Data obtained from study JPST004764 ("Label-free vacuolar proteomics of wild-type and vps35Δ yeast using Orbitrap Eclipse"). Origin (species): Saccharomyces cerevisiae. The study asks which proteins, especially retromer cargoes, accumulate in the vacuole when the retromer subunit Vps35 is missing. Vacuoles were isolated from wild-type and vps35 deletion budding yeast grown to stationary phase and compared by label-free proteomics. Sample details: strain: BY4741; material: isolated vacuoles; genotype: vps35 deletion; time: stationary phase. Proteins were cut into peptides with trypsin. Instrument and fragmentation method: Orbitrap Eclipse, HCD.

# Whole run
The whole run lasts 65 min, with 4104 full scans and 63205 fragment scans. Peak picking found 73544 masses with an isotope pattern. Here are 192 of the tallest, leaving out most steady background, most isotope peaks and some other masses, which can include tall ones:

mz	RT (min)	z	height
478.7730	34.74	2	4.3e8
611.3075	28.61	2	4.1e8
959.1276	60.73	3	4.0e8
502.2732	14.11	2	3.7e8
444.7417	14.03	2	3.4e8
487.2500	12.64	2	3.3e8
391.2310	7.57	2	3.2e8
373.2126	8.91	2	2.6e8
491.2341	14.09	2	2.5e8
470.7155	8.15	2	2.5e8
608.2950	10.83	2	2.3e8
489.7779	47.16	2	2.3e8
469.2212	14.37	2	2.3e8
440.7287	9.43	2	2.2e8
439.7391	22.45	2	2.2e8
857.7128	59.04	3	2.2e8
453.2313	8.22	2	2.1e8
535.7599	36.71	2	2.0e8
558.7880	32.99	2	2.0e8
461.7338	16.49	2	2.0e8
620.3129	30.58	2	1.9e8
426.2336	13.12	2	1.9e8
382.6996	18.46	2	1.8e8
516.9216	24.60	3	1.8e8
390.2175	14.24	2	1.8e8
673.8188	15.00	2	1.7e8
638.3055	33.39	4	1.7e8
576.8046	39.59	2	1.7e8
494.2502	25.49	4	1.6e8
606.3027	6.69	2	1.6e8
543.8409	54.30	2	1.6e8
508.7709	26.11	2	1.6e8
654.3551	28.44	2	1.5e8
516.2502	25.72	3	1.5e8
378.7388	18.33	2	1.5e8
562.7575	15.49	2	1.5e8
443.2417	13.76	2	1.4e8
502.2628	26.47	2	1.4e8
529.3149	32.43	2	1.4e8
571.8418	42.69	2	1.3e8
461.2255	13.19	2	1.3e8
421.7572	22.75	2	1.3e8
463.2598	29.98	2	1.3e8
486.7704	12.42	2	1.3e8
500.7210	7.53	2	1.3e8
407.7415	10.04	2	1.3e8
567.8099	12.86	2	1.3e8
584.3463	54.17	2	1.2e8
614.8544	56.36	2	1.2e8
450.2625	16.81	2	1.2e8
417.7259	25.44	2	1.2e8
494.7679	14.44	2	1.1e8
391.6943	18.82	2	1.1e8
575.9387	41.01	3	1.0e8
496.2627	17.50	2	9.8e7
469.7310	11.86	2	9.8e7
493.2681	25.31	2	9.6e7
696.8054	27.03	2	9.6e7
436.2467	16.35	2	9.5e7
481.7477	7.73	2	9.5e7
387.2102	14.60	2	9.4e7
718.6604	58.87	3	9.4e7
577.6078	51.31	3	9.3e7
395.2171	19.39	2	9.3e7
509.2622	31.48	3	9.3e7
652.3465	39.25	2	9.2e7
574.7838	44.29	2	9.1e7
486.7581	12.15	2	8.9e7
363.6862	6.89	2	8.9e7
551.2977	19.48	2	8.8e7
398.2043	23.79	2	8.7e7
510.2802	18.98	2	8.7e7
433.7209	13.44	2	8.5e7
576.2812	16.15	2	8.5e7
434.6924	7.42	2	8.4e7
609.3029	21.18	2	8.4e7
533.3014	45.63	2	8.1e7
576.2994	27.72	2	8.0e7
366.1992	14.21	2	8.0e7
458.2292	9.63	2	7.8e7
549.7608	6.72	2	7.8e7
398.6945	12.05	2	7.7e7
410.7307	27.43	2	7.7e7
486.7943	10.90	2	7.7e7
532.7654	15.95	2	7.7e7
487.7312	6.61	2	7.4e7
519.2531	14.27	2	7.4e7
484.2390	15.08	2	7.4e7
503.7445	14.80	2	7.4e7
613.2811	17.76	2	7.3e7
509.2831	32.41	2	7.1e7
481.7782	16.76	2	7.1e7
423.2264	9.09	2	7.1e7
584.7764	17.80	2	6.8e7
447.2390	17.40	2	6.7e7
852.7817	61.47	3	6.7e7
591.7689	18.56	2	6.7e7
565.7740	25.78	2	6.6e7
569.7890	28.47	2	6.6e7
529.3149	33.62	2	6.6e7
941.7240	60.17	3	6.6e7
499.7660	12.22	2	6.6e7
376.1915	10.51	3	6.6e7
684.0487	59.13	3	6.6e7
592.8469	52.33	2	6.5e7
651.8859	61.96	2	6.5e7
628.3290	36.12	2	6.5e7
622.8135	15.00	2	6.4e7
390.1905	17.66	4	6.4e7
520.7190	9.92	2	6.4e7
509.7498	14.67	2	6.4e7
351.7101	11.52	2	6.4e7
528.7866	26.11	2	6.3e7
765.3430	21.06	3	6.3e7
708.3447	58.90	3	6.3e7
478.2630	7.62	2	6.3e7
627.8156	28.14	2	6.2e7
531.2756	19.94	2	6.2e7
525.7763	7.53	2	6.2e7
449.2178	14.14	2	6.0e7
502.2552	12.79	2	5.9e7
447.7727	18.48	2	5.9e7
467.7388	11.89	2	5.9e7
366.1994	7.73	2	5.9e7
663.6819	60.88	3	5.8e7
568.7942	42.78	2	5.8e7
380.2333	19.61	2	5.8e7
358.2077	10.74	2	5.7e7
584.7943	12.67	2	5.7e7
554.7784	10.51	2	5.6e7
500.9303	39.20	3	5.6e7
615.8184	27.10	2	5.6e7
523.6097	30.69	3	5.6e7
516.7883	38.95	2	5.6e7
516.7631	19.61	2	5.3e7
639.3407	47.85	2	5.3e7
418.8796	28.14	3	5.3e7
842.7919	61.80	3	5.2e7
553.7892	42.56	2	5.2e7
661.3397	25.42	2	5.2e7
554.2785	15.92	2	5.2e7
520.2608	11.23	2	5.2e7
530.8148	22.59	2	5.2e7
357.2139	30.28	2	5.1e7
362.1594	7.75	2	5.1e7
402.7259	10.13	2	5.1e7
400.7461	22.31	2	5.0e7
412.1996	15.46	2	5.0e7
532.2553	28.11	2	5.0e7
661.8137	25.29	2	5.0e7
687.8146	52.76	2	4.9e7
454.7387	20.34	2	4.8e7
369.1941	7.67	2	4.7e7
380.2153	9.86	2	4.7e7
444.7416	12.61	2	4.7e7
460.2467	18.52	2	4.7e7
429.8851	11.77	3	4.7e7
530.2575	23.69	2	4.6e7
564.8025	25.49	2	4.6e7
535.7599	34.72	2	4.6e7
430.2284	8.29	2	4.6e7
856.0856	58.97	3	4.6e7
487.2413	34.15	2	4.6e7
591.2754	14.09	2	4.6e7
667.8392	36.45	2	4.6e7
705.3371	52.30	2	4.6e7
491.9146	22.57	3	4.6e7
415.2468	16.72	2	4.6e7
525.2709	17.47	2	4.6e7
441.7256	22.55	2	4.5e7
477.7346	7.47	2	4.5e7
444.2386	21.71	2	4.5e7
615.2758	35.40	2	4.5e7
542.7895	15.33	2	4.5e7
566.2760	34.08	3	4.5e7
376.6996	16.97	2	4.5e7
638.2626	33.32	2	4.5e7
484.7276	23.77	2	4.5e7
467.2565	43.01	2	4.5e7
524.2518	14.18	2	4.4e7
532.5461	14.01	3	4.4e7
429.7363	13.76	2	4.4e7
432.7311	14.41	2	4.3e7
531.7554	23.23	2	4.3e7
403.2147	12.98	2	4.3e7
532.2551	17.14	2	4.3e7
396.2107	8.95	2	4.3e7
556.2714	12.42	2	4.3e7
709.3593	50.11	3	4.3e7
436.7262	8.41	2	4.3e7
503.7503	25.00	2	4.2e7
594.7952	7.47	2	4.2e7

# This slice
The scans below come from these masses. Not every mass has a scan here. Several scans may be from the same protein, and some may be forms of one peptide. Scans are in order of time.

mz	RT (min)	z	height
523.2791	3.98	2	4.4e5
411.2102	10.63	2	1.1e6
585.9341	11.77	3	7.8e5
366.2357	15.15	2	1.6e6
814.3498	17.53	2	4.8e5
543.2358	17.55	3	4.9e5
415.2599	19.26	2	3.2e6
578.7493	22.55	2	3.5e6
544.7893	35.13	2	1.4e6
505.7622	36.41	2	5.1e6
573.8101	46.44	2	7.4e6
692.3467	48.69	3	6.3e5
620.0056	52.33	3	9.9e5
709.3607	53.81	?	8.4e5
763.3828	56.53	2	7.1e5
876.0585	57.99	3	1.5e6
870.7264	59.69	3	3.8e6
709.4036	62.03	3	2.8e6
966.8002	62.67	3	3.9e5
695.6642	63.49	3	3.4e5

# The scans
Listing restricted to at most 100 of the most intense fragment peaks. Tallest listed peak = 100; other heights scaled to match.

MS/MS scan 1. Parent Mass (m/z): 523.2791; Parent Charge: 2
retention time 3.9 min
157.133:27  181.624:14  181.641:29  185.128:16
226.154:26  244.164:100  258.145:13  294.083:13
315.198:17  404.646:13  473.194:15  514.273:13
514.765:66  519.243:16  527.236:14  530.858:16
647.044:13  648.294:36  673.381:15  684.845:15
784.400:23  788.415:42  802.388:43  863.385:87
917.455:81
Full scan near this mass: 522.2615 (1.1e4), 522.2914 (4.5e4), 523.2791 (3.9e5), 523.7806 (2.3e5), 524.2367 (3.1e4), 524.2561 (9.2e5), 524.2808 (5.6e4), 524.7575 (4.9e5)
Best hit: KEDTGVTAPK [high, 99%]
Protein: Tricalbin-1 (TCB1, Q12466)
Ion assignments:
ion	m/z
y2-H2O	226.154
y2	244.164
b2	258.145
y3	315.198
precursor-H2O^2	514.273
precursor-NH3^2	514.765
y7	673.381
y8	788.415
b8	802.388
y9	917.455

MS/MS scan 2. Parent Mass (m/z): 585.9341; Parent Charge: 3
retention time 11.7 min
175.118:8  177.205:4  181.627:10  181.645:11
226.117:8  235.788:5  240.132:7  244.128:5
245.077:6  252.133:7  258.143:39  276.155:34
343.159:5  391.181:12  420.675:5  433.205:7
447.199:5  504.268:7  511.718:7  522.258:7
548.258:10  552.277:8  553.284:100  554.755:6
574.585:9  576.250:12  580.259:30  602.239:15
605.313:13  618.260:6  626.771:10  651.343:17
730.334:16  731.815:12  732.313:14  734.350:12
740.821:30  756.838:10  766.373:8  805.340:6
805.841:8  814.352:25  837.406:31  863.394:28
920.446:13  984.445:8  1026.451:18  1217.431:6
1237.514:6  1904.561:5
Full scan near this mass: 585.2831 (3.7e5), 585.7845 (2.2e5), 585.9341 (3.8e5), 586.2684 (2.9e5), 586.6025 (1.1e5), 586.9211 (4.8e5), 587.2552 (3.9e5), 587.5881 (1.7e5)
Best hit: KDENDKYEETIDEK [high, 99%]
Protein: Tricalbin-1 (TCB1, Q12466)
Ion assignments:
ion	m/z
b2-H2O	226.117
b2	244.128
internal DE	245.077
y2-H2O	258.143
y2	276.155
y3	391.181
b7^2	447.199
y4	504.268
b8^2	511.718
b9^2	576.250
precursor-NH3^3	580.259
b5	602.239
y5	605.313
b10-NH3^2	618.260
b10^2	626.771
b6	730.334
b12-H2O^2	731.815
b12-NH3^2	732.313
y6	734.350
b12^2	740.821
y12^2	756.838
b13^2	805.340
y13-NH3^2	805.841
y13^2	814.352
y7	863.394
y8	1026.451

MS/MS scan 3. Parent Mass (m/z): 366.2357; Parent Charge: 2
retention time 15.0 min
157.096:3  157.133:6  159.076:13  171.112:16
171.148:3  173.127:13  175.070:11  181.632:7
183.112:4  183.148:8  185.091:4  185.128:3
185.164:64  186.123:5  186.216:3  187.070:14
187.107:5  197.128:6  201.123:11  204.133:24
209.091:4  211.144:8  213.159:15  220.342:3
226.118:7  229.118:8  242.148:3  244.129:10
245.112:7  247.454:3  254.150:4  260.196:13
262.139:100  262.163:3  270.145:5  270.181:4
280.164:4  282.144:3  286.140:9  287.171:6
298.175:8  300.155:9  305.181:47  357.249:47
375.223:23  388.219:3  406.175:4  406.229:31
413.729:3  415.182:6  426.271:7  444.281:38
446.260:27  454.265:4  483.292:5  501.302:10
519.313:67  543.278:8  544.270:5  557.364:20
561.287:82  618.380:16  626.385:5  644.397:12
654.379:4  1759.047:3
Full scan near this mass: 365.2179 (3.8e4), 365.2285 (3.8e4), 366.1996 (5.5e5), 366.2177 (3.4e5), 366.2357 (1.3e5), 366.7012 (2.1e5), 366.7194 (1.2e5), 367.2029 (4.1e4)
Best hit: LVLTTGK [fairly high, 95%]
Protein: Tricalbin-1 (TCB1, Q12466)
Ion assignments:
ion	m/z
a2	185.164
y2-H2O	186.123
y2-NH3	187.107
y2	204.133
b2	213.159
y3-H2O	287.171
y3	305.181
y4-H2O	388.219
y4	406.229
y5-H2O	501.302
y5	519.313
y6	618.380
Likely co-fragmented peptide: GLDAIDK (2+, m/z 366.20): b2 171.112, y2 262.139, b3 286.140, y3 375.223, y4 446.260, y5 561.287

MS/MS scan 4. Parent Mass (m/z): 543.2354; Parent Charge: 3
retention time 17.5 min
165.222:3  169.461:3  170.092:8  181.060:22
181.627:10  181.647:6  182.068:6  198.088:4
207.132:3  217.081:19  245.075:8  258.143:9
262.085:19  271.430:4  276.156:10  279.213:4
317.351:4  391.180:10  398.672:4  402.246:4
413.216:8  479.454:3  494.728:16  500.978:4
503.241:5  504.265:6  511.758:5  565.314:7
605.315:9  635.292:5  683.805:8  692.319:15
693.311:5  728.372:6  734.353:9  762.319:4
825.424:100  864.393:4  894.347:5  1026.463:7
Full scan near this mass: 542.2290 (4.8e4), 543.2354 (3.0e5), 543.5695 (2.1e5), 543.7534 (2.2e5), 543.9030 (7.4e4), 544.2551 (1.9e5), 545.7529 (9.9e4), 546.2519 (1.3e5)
Compared with scan 2, this peptide measures about 128.10 Da lighter. Shared peaks include scan 2's y2, y3, y4, y5, y6 and y8.
Best hit: DENDKYEETIDEK [high, 99%]
Protein: Tricalbin-1 (TCB1, Q12466)
Ion assignments:
ion	m/z
a2	217.081
b2	245.075
y2-H2O	258.143
y2	276.156
y3	391.180
y4	504.265
y5	605.315
y10^2	635.292
y11-NH3^2	683.805
y11^2	692.319
y6	734.353
b7	894.347
y8	1026.463

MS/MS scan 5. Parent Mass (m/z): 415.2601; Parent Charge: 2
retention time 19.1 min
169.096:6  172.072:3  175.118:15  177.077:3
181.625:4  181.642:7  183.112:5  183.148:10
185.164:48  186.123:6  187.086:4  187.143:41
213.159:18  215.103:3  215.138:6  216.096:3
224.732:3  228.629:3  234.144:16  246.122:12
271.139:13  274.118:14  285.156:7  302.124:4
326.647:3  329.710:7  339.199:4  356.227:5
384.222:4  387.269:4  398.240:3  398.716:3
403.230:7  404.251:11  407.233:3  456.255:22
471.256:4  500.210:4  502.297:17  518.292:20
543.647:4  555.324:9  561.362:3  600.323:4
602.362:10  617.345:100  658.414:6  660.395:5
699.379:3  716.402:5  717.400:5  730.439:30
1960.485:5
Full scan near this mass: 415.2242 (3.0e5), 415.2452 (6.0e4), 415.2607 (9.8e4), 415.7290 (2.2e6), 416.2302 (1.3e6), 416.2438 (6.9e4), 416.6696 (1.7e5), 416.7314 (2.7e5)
Best hit: VLVNGLSK [fairly high, 85%] or something unlisted [very low, 15%]
Protein: Tricalbin-1 (TCB1, Q12466)
Ion assignments:
ion	m/z
a2	185.164
b2	213.159
y2	234.144
internal VNG	271.139
internal NGL	285.156
internal LVNG	384.222
y4	404.251
y5	518.292
y6-NH3	600.323
y7	730.439

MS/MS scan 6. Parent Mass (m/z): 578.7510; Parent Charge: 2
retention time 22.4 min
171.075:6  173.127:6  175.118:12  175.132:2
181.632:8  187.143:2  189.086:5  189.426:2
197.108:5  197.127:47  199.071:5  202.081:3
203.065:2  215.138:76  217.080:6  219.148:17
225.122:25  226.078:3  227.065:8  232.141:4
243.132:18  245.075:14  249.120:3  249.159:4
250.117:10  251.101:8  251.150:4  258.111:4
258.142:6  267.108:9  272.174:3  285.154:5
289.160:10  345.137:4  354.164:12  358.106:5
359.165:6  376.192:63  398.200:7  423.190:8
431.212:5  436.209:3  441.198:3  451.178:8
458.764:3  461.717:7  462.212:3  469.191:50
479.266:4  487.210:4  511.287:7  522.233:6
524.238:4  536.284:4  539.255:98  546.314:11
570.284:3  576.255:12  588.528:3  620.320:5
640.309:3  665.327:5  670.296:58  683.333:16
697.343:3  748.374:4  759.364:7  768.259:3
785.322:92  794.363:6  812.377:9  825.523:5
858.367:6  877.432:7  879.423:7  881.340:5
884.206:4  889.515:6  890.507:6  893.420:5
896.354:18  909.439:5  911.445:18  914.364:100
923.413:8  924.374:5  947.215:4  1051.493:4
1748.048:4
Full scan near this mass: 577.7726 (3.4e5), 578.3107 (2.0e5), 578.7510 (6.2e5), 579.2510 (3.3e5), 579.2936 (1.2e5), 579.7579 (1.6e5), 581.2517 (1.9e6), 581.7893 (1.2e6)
Best hit: ELEDMYSNR [high, 99%]
Protein: Tricalbin-1 (TCB1, Q12466)
Ion assignments:
ion	m/z
y1	175.118
internal SN	202.081
a2	215.138
internal ED-CO	217.080
b2-H2O	225.122
internal ED-H2O	227.065
b2	243.132
internal ED	245.075
internal YS	251.101
y2	289.160
b3-H2O	354.164
y3-NH3	359.165
y3	376.192
b4-H2O	469.191
y4-NH3	522.233
y4	539.255
y5	670.296
y6	785.322
y7-H2O	896.354
y7	914.364

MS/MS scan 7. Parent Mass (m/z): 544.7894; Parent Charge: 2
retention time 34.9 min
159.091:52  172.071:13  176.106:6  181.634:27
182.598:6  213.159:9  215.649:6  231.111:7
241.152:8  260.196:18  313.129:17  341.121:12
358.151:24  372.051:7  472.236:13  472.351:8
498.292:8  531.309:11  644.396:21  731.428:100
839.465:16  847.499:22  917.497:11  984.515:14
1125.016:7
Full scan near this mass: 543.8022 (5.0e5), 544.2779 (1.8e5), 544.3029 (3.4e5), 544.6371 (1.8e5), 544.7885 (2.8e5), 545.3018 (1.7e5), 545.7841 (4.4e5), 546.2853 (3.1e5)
Best hit: NGWSGDVIIK [high, 99%]
Protein: Tricalbin-1 (TCB1, Q12466)
Ion assignments:
ion	m/z
immonium W	159.091
b2	172.071
internal VI	213.159
y2	260.196
b3-NH3	341.121
b3	358.151
y4	472.351
y6	644.396
y7	731.428
y8	917.497

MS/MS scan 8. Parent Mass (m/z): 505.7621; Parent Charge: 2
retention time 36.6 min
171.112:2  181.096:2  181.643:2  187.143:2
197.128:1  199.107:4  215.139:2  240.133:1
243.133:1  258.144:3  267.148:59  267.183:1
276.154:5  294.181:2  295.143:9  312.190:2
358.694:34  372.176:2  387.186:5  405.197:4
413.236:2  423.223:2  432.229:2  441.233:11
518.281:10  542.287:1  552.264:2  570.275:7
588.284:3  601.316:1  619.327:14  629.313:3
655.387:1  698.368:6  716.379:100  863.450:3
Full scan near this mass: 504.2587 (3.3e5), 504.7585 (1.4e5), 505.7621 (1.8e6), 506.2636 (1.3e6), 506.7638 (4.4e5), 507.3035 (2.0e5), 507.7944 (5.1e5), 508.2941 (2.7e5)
Best hit: FFPTLEEK [high, 99%]
Protein: Tricalbin-1 (TCB1, Q12466)
Ion assignments:
ion	m/z
internal PT-CO	171.112
internal PT-H2O	181.096
internal TL-CO	187.143
internal TL-H2O	197.128
internal PT	199.107
internal TL	215.139
internal LE	243.133
y2-H2O	258.144
a2	267.148
y2	276.154
internal PTL-H2O	294.181
b2	295.143
internal PTL	312.190
y6^2	358.694
internal LEE	372.176
y3-H2O	387.186
y3	405.197
y7-H2O^2	423.223
y7^2	432.229
internal PTLE	441.233
y4	518.281
internal PTLEE	570.275
y5-H2O	601.316
y5	619.327
y6-H2O	698.368
y6	716.379
y7	863.450

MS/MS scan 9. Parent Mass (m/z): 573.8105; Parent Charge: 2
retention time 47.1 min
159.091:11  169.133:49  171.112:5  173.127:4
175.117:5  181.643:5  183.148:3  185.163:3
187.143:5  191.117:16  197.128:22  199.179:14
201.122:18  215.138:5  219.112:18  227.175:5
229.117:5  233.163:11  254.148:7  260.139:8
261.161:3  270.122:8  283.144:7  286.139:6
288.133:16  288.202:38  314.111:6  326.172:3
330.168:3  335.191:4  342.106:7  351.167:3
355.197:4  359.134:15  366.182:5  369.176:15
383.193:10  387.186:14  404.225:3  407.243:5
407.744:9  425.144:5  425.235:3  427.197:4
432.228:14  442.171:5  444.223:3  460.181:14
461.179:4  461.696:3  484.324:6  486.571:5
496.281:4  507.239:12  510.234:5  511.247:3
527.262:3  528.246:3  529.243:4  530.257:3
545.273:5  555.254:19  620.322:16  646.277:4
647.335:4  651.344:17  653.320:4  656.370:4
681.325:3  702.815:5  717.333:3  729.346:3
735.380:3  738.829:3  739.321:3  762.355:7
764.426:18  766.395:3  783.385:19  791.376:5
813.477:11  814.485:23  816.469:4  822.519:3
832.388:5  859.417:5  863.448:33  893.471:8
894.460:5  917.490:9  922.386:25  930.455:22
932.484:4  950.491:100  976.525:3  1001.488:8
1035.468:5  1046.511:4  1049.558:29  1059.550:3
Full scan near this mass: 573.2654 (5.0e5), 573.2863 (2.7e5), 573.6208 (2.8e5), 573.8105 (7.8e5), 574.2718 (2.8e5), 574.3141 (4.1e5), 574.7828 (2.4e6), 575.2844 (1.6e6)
Best hit: PVGELTFDLR [high, 99%]
Protein: Tricalbin-1 (TCB1, Q12466) (or a close relative)
Ion assignments:
ion	m/z
a2	169.133
y1	175.117
b2	197.128
b3	254.148
internal VGE	286.139
y2	288.202
y5^2	326.172
a4	355.197
b4	383.193
b5	496.281
y5	651.344
y6	764.426
b8	859.417
y7	893.471
y8-H2O	932.484
y8	950.491
y9	1049.558

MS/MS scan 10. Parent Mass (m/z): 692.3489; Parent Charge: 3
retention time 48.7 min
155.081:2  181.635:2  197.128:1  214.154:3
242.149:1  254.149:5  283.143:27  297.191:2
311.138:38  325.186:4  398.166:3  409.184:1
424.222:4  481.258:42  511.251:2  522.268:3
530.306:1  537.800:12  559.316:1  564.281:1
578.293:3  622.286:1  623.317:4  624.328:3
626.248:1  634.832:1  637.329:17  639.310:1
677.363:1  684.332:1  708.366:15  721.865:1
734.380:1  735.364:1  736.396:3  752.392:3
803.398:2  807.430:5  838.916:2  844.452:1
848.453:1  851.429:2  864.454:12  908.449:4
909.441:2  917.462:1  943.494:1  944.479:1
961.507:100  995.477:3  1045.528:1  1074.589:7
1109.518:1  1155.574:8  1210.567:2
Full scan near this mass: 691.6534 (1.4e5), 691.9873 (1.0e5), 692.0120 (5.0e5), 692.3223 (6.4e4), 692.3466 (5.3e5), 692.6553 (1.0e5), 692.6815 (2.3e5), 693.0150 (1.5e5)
Best hit: QLPANDLITNSGDLTIM[Oxidation]SR [fairly high, 90%]
Protein: Tricalbin-1 (TCB1, Q12466)
Ion assignments:
ion	m/z
a2	214.154
b2	242.149
y3	409.184
y4	522.268
y5-CH4SO	559.316
b6-NH3	622.286
y5	623.317
b6	639.310
b7-H2O	734.380
b7-NH3	735.364
y6	736.396
b7	752.392
y8-CH4SO	844.452
b8-NH3	848.453
y7	851.429
y8	908.449
y17^2	917.462
y9	995.477
y10-CH4SO	1045.528
y10	1109.518
y11	1210.567

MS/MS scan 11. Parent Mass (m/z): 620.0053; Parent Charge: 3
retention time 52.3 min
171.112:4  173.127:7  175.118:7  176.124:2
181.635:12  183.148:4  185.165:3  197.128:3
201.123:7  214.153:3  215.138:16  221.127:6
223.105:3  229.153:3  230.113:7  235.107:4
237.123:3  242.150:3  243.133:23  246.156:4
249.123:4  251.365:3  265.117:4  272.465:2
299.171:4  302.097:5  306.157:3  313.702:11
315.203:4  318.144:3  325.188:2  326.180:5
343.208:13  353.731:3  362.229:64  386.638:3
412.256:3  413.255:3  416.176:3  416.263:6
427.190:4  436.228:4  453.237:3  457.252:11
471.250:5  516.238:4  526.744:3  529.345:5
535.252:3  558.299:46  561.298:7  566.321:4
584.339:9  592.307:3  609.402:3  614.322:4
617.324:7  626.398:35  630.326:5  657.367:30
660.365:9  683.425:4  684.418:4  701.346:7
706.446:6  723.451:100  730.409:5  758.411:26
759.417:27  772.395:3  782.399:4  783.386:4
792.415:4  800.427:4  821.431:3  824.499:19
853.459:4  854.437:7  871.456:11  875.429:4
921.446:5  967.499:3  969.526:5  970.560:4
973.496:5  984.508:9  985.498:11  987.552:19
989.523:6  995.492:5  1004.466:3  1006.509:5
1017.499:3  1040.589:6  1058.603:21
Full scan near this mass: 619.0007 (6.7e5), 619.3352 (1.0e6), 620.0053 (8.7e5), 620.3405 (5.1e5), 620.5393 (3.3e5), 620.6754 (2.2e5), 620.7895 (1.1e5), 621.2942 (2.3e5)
Best hit: LEIGSNSVAYTPPIGAIR [high, 99%]
Protein: Tricalbin-1 (TCB1, Q12466)
Ion assignments:
ion	m/z
internal IG	171.112
y1	175.118
y1 iso1	176.124
a2	215.138
internal AY	235.107
internal YT-CO	237.123
internal IGA	242.150
b2	243.133
internal YT	265.117
y6^2	313.702
y7^2	362.229
y4	416.263
y5	529.345
b6	614.322
y6	626.398
b7	701.346
y7	723.451
b8-H2O	782.399
b8-NH3	783.386
y8	824.499
b9-NH3	854.437
b9	871.456
y9	987.552
b10-NH3	1017.499
y10-H2O	1040.589
y10	1058.603

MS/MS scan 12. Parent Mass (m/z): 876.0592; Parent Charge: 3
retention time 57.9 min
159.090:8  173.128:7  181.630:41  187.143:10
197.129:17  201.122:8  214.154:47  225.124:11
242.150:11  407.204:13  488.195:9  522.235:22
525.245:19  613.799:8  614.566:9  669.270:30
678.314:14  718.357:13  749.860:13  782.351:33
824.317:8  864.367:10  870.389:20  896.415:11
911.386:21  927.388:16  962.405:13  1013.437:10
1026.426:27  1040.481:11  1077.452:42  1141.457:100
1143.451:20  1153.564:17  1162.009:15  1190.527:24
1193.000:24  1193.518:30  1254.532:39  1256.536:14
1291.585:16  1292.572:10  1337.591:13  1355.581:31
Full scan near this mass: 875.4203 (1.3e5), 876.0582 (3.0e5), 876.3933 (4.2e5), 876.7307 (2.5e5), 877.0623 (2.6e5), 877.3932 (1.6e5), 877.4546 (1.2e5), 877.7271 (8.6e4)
Best hit: QIGGWEDKDELTLDDELM[Oxidation]DMTR [fairly high, 90%]
Protein: Tricalbin-1 (TCB1, Q12466)
Ion assignments:
ion	m/z
immonium W	159.090
a2	214.154
b2-NH3	225.124
b2	242.150
y3	407.204
internal EDKD	488.195
y4	522.235
b5-NH3	525.245
y5	669.270
b12-NH3^2	678.314
y6-CH4SO	718.357
y6	782.351
precursor-NH3^3	870.389
b8-H2O	896.415
y7	911.386
y8	1026.426
y9-CH4SO	1077.452
y9	1141.457
y10-CH4SO	1190.527
y20^2	1193.000
y10	1254.532
y11-CH4SO	1291.585
y11-H2O	1337.591
y11	1355.581

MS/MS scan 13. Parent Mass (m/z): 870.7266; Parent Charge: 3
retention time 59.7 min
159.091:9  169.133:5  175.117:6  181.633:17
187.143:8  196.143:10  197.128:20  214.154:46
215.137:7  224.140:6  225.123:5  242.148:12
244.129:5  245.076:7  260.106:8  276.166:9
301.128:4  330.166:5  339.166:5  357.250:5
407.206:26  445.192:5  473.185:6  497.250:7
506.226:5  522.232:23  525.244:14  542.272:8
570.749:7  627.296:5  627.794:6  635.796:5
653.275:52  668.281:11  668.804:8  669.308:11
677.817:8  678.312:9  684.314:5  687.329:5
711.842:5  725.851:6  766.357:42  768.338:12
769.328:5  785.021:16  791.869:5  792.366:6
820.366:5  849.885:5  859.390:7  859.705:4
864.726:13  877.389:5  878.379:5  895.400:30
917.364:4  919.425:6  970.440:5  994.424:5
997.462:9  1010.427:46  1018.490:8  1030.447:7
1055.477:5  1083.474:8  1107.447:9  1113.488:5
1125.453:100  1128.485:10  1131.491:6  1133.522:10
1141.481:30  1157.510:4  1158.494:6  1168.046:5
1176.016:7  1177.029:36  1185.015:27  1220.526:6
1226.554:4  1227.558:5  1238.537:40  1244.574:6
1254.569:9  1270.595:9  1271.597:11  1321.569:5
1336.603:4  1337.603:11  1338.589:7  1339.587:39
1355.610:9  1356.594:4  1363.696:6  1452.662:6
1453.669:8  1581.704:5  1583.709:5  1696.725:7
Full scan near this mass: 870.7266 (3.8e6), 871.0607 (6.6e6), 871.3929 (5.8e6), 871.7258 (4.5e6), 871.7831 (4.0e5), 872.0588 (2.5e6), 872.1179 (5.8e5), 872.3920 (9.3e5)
Against scan 12, this peptide measures about 16.00 Da lighter. Recurring here: scan 12's b2, y3 and y4. Shifted by that mass: that scan's y5 to 653.275, y6 to 766.357, y7 to 895.400, y8 to 1010.427, y9 to 1125.453.
Best hit: QIGGWEDKDELTLDDELMDMTR [high, 99%]
Protein: Tricalbin-1 (TCB1, Q12466)
Ion assignments:
ion	m/z
immonium W	159.091
y1	175.117
internal LT-CO	187.143
internal LT-H2O	197.128
a2	214.154
internal LT	215.137
b2-H2O	224.140
b2-NH3	225.123
b2	242.148
internal DK	244.129
internal ED	245.076
y2	276.166
internal GGW	301.128
internal TLD	330.166
b4-NH3	339.166
y3	407.206
internal TLDD	445.192
internal LDDE	473.185
b9-H2O^2	506.226
y4	522.232
b5-NH3	525.244
b5	542.272
b10-H2O^2	570.749
b11-H2O^2	627.296
b11-NH3^2	627.794
y5	653.275
b12-H2O^2	677.817
b12-NH3^2	678.312
y6	766.357
b7-H2O	768.338
b14-H2O^2	791.869
b14-NH3^2	792.366
b15-NH3^2	849.885
precursor-H2O^3	864.726
y7-H2O	877.389
y7-NH3	878.379
y7	895.400
y16^2	970.440
y8	1010.427
y9-H2O	1107.447
y9	1125.453
b10-NH3	1141.481
b10	1158.494
y20-H2O^2	1176.016
y20^2	1185.015
y10-H2O	1220.526
y10	1238.537
b11-NH3	1254.569
b11	1271.597
y11-H2O	1321.569
y11	1339.587
b12-NH3	1355.610
y12	1452.662
y12 iso1	1453.669
y13	1581.704
b14-NH3	1583.709
y14	1696.725

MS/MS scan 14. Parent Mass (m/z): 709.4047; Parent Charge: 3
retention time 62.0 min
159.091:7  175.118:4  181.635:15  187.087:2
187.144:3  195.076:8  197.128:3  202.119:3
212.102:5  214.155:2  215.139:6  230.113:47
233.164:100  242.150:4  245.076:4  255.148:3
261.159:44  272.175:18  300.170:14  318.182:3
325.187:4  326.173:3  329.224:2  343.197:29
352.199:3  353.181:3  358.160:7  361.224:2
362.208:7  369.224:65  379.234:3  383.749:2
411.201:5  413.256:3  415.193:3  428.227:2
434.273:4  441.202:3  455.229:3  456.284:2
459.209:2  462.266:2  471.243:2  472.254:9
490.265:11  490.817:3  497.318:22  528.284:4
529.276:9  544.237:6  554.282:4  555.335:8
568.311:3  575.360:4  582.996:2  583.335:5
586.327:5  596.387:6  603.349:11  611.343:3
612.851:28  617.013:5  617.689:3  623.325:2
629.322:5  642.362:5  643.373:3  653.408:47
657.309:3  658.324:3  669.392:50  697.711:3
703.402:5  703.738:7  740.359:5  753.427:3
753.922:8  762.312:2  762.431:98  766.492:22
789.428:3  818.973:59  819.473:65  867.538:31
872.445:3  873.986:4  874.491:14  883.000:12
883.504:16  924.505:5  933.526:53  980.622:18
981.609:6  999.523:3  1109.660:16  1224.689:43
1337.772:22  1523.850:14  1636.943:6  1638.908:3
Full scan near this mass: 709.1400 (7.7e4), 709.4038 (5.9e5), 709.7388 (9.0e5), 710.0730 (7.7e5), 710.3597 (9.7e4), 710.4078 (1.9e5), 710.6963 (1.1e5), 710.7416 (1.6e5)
Best hit: FITQLWIDELTLGVKPPR [high, 99%]
Protein: Tricalbin-1 (TCB1, Q12466)
Ion assignments:
ion	m/z
immonium W	159.091
y1	175.118
internal IT-CO	187.144
internal IT-H2O	197.128
internal TQ-CO	202.119
internal TQ-H2O	212.102
internal QL-CO	214.155
internal IT	215.139
internal TQ	230.113
a2	233.164
internal QL	242.150
internal DE	245.076
y2-NH3	255.148
b2	261.159
y2	272.175
internal LW	300.170
internal ITQ-H2O	325.187
internal ITQ	343.197
y3-NH3	352.199
internal IDE	358.160
b3	362.208
y3	369.224
y7^2	383.749
internal LWI	413.256
internal QLW	428.227
y8^2	434.273
internal DELT	459.209
internal IDEL	471.243
b4-H2O	472.254
b4	490.265
y9^2	490.817
y4	497.318
internal LWID	528.284
internal TQLW	529.276
internal WIDE	544.237
y10^2	555.335
b5-NH3	586.327
y5	596.387
b5	603.349
y11^2	612.851
y6	653.408
y12^2	669.392
precursor-H2O^3	703.402
precursor-H2O^3 iso1	703.738
y13-H2O^2	753.427
y13-NH3^2	753.922
y13^2	762.431
y7	766.492
b6	789.428
y14^2	818.973
y14^2 iso1	819.473
y8	867.538
y15-NH3^2	874.491
y15^2	883.000
y15^2 iso1	883.504
y16^2	933.526
y9	980.622
b8-H2O	999.523
y10	1109.660
y11	1224.689
y12	1337.772
y13	1523.850
y14	1636.943

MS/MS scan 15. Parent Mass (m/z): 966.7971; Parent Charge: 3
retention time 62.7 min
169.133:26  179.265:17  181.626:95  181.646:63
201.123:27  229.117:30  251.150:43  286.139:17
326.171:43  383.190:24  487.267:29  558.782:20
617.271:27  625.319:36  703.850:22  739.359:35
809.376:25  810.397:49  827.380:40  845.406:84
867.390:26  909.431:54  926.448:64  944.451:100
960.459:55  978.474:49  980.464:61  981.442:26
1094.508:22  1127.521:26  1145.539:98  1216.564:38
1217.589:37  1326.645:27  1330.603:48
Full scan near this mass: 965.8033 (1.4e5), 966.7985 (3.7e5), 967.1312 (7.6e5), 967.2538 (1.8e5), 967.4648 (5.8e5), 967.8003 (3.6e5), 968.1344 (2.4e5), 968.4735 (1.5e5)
Best hit: VEGTTELDVPVEGLENAGQDGGMLHLAF [fairly high, 90%]
Protein: Tricalbin-1 (TCB1, Q12466)
Ion assignments:
ion	m/z
a2	201.123
b2	229.117
internal LH	251.150
b3	286.139
internal PVE	326.171
internal PVEG	383.190
y4	487.267
b6	617.271
internal PVEGLE	625.319
b8-H2O	827.380
b9-H2O	926.448
b9	944.451
y9	960.459
y11-H2O	1127.521
y11	1145.539
y12	1216.564
b13	1326.645
y13	1330.603

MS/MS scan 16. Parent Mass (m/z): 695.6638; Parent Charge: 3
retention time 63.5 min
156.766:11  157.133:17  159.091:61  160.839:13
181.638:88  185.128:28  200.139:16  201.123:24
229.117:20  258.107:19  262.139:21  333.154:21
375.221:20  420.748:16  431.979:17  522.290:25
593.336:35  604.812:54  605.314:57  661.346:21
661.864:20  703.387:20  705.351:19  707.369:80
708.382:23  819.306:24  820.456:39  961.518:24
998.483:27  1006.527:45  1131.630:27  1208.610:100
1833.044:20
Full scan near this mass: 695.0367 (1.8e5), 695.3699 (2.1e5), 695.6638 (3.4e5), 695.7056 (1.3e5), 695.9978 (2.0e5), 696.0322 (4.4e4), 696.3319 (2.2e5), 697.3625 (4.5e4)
Best hit: VENDYESLEWLNAFLDK [high, 99%]
Protein: Tricalbin-1 (TCB1, Q12466)
Ion assignments:
ion	m/z
immonium W	159.091
a2	201.123
b2	229.117
y2	262.139
internal NAF	333.154
y3	375.221
y4	522.290
y5	593.336
y6	707.369
b7-H2O	819.306
y7	820.456
y8	1006.527

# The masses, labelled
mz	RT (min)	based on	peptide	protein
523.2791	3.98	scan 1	KEDTGVTAPK	TCB1
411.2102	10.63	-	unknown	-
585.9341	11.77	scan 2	KDENDKYEETIDEK	TCB1
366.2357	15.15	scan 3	LVLTTGK	TCB1
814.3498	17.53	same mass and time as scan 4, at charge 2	DENDKYEETIDEK	TCB1
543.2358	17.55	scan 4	DENDKYEETIDEK	TCB1
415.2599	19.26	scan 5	VLVNGLSK	TCB1
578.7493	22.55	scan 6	ELEDMYSNR	TCB1
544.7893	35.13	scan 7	NGWSGDVIIK	TCB1
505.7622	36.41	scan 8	FFPTLEEK	TCB1
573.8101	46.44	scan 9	PVGELTFDLR	TCB1 (or a close relative)
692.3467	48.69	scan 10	QLPANDLITNSGDLTIM[Oxidation]SR	TCB1
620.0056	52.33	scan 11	LEIGSNSVAYTPPIGAIR	TCB1
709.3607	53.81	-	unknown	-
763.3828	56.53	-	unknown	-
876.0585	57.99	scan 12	QIGGWEDKDELTLDDELM[Oxidation]DMTR	TCB1
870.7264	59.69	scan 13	QIGGWEDKDELTLDDELMDMTR	TCB1
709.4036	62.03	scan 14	FITQLWIDELTLGVKPPR	TCB1
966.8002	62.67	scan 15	VEGTTELDVPVEGLENAGQDGGMLHLAF	TCB1
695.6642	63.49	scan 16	VENDYESLEWLNAFLDK	TCB1

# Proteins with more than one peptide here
- Scans 1, 2, 3, 4, 5, 6, 7, 8, 9, 10, 11, 12, 13, 14, 15 and 16: 15 peptides of Tricalbin-1 (TCB1, Q12466). These scans cover residues 3-12, 70-91, 169-185, 215-232, 496-513, 560-566, 644-661, 685-692, 750-763, 840-848, 904-913, 981-999 and 1086-1113 of its 1186 residues. 1 of the peptides could also come from a close relative.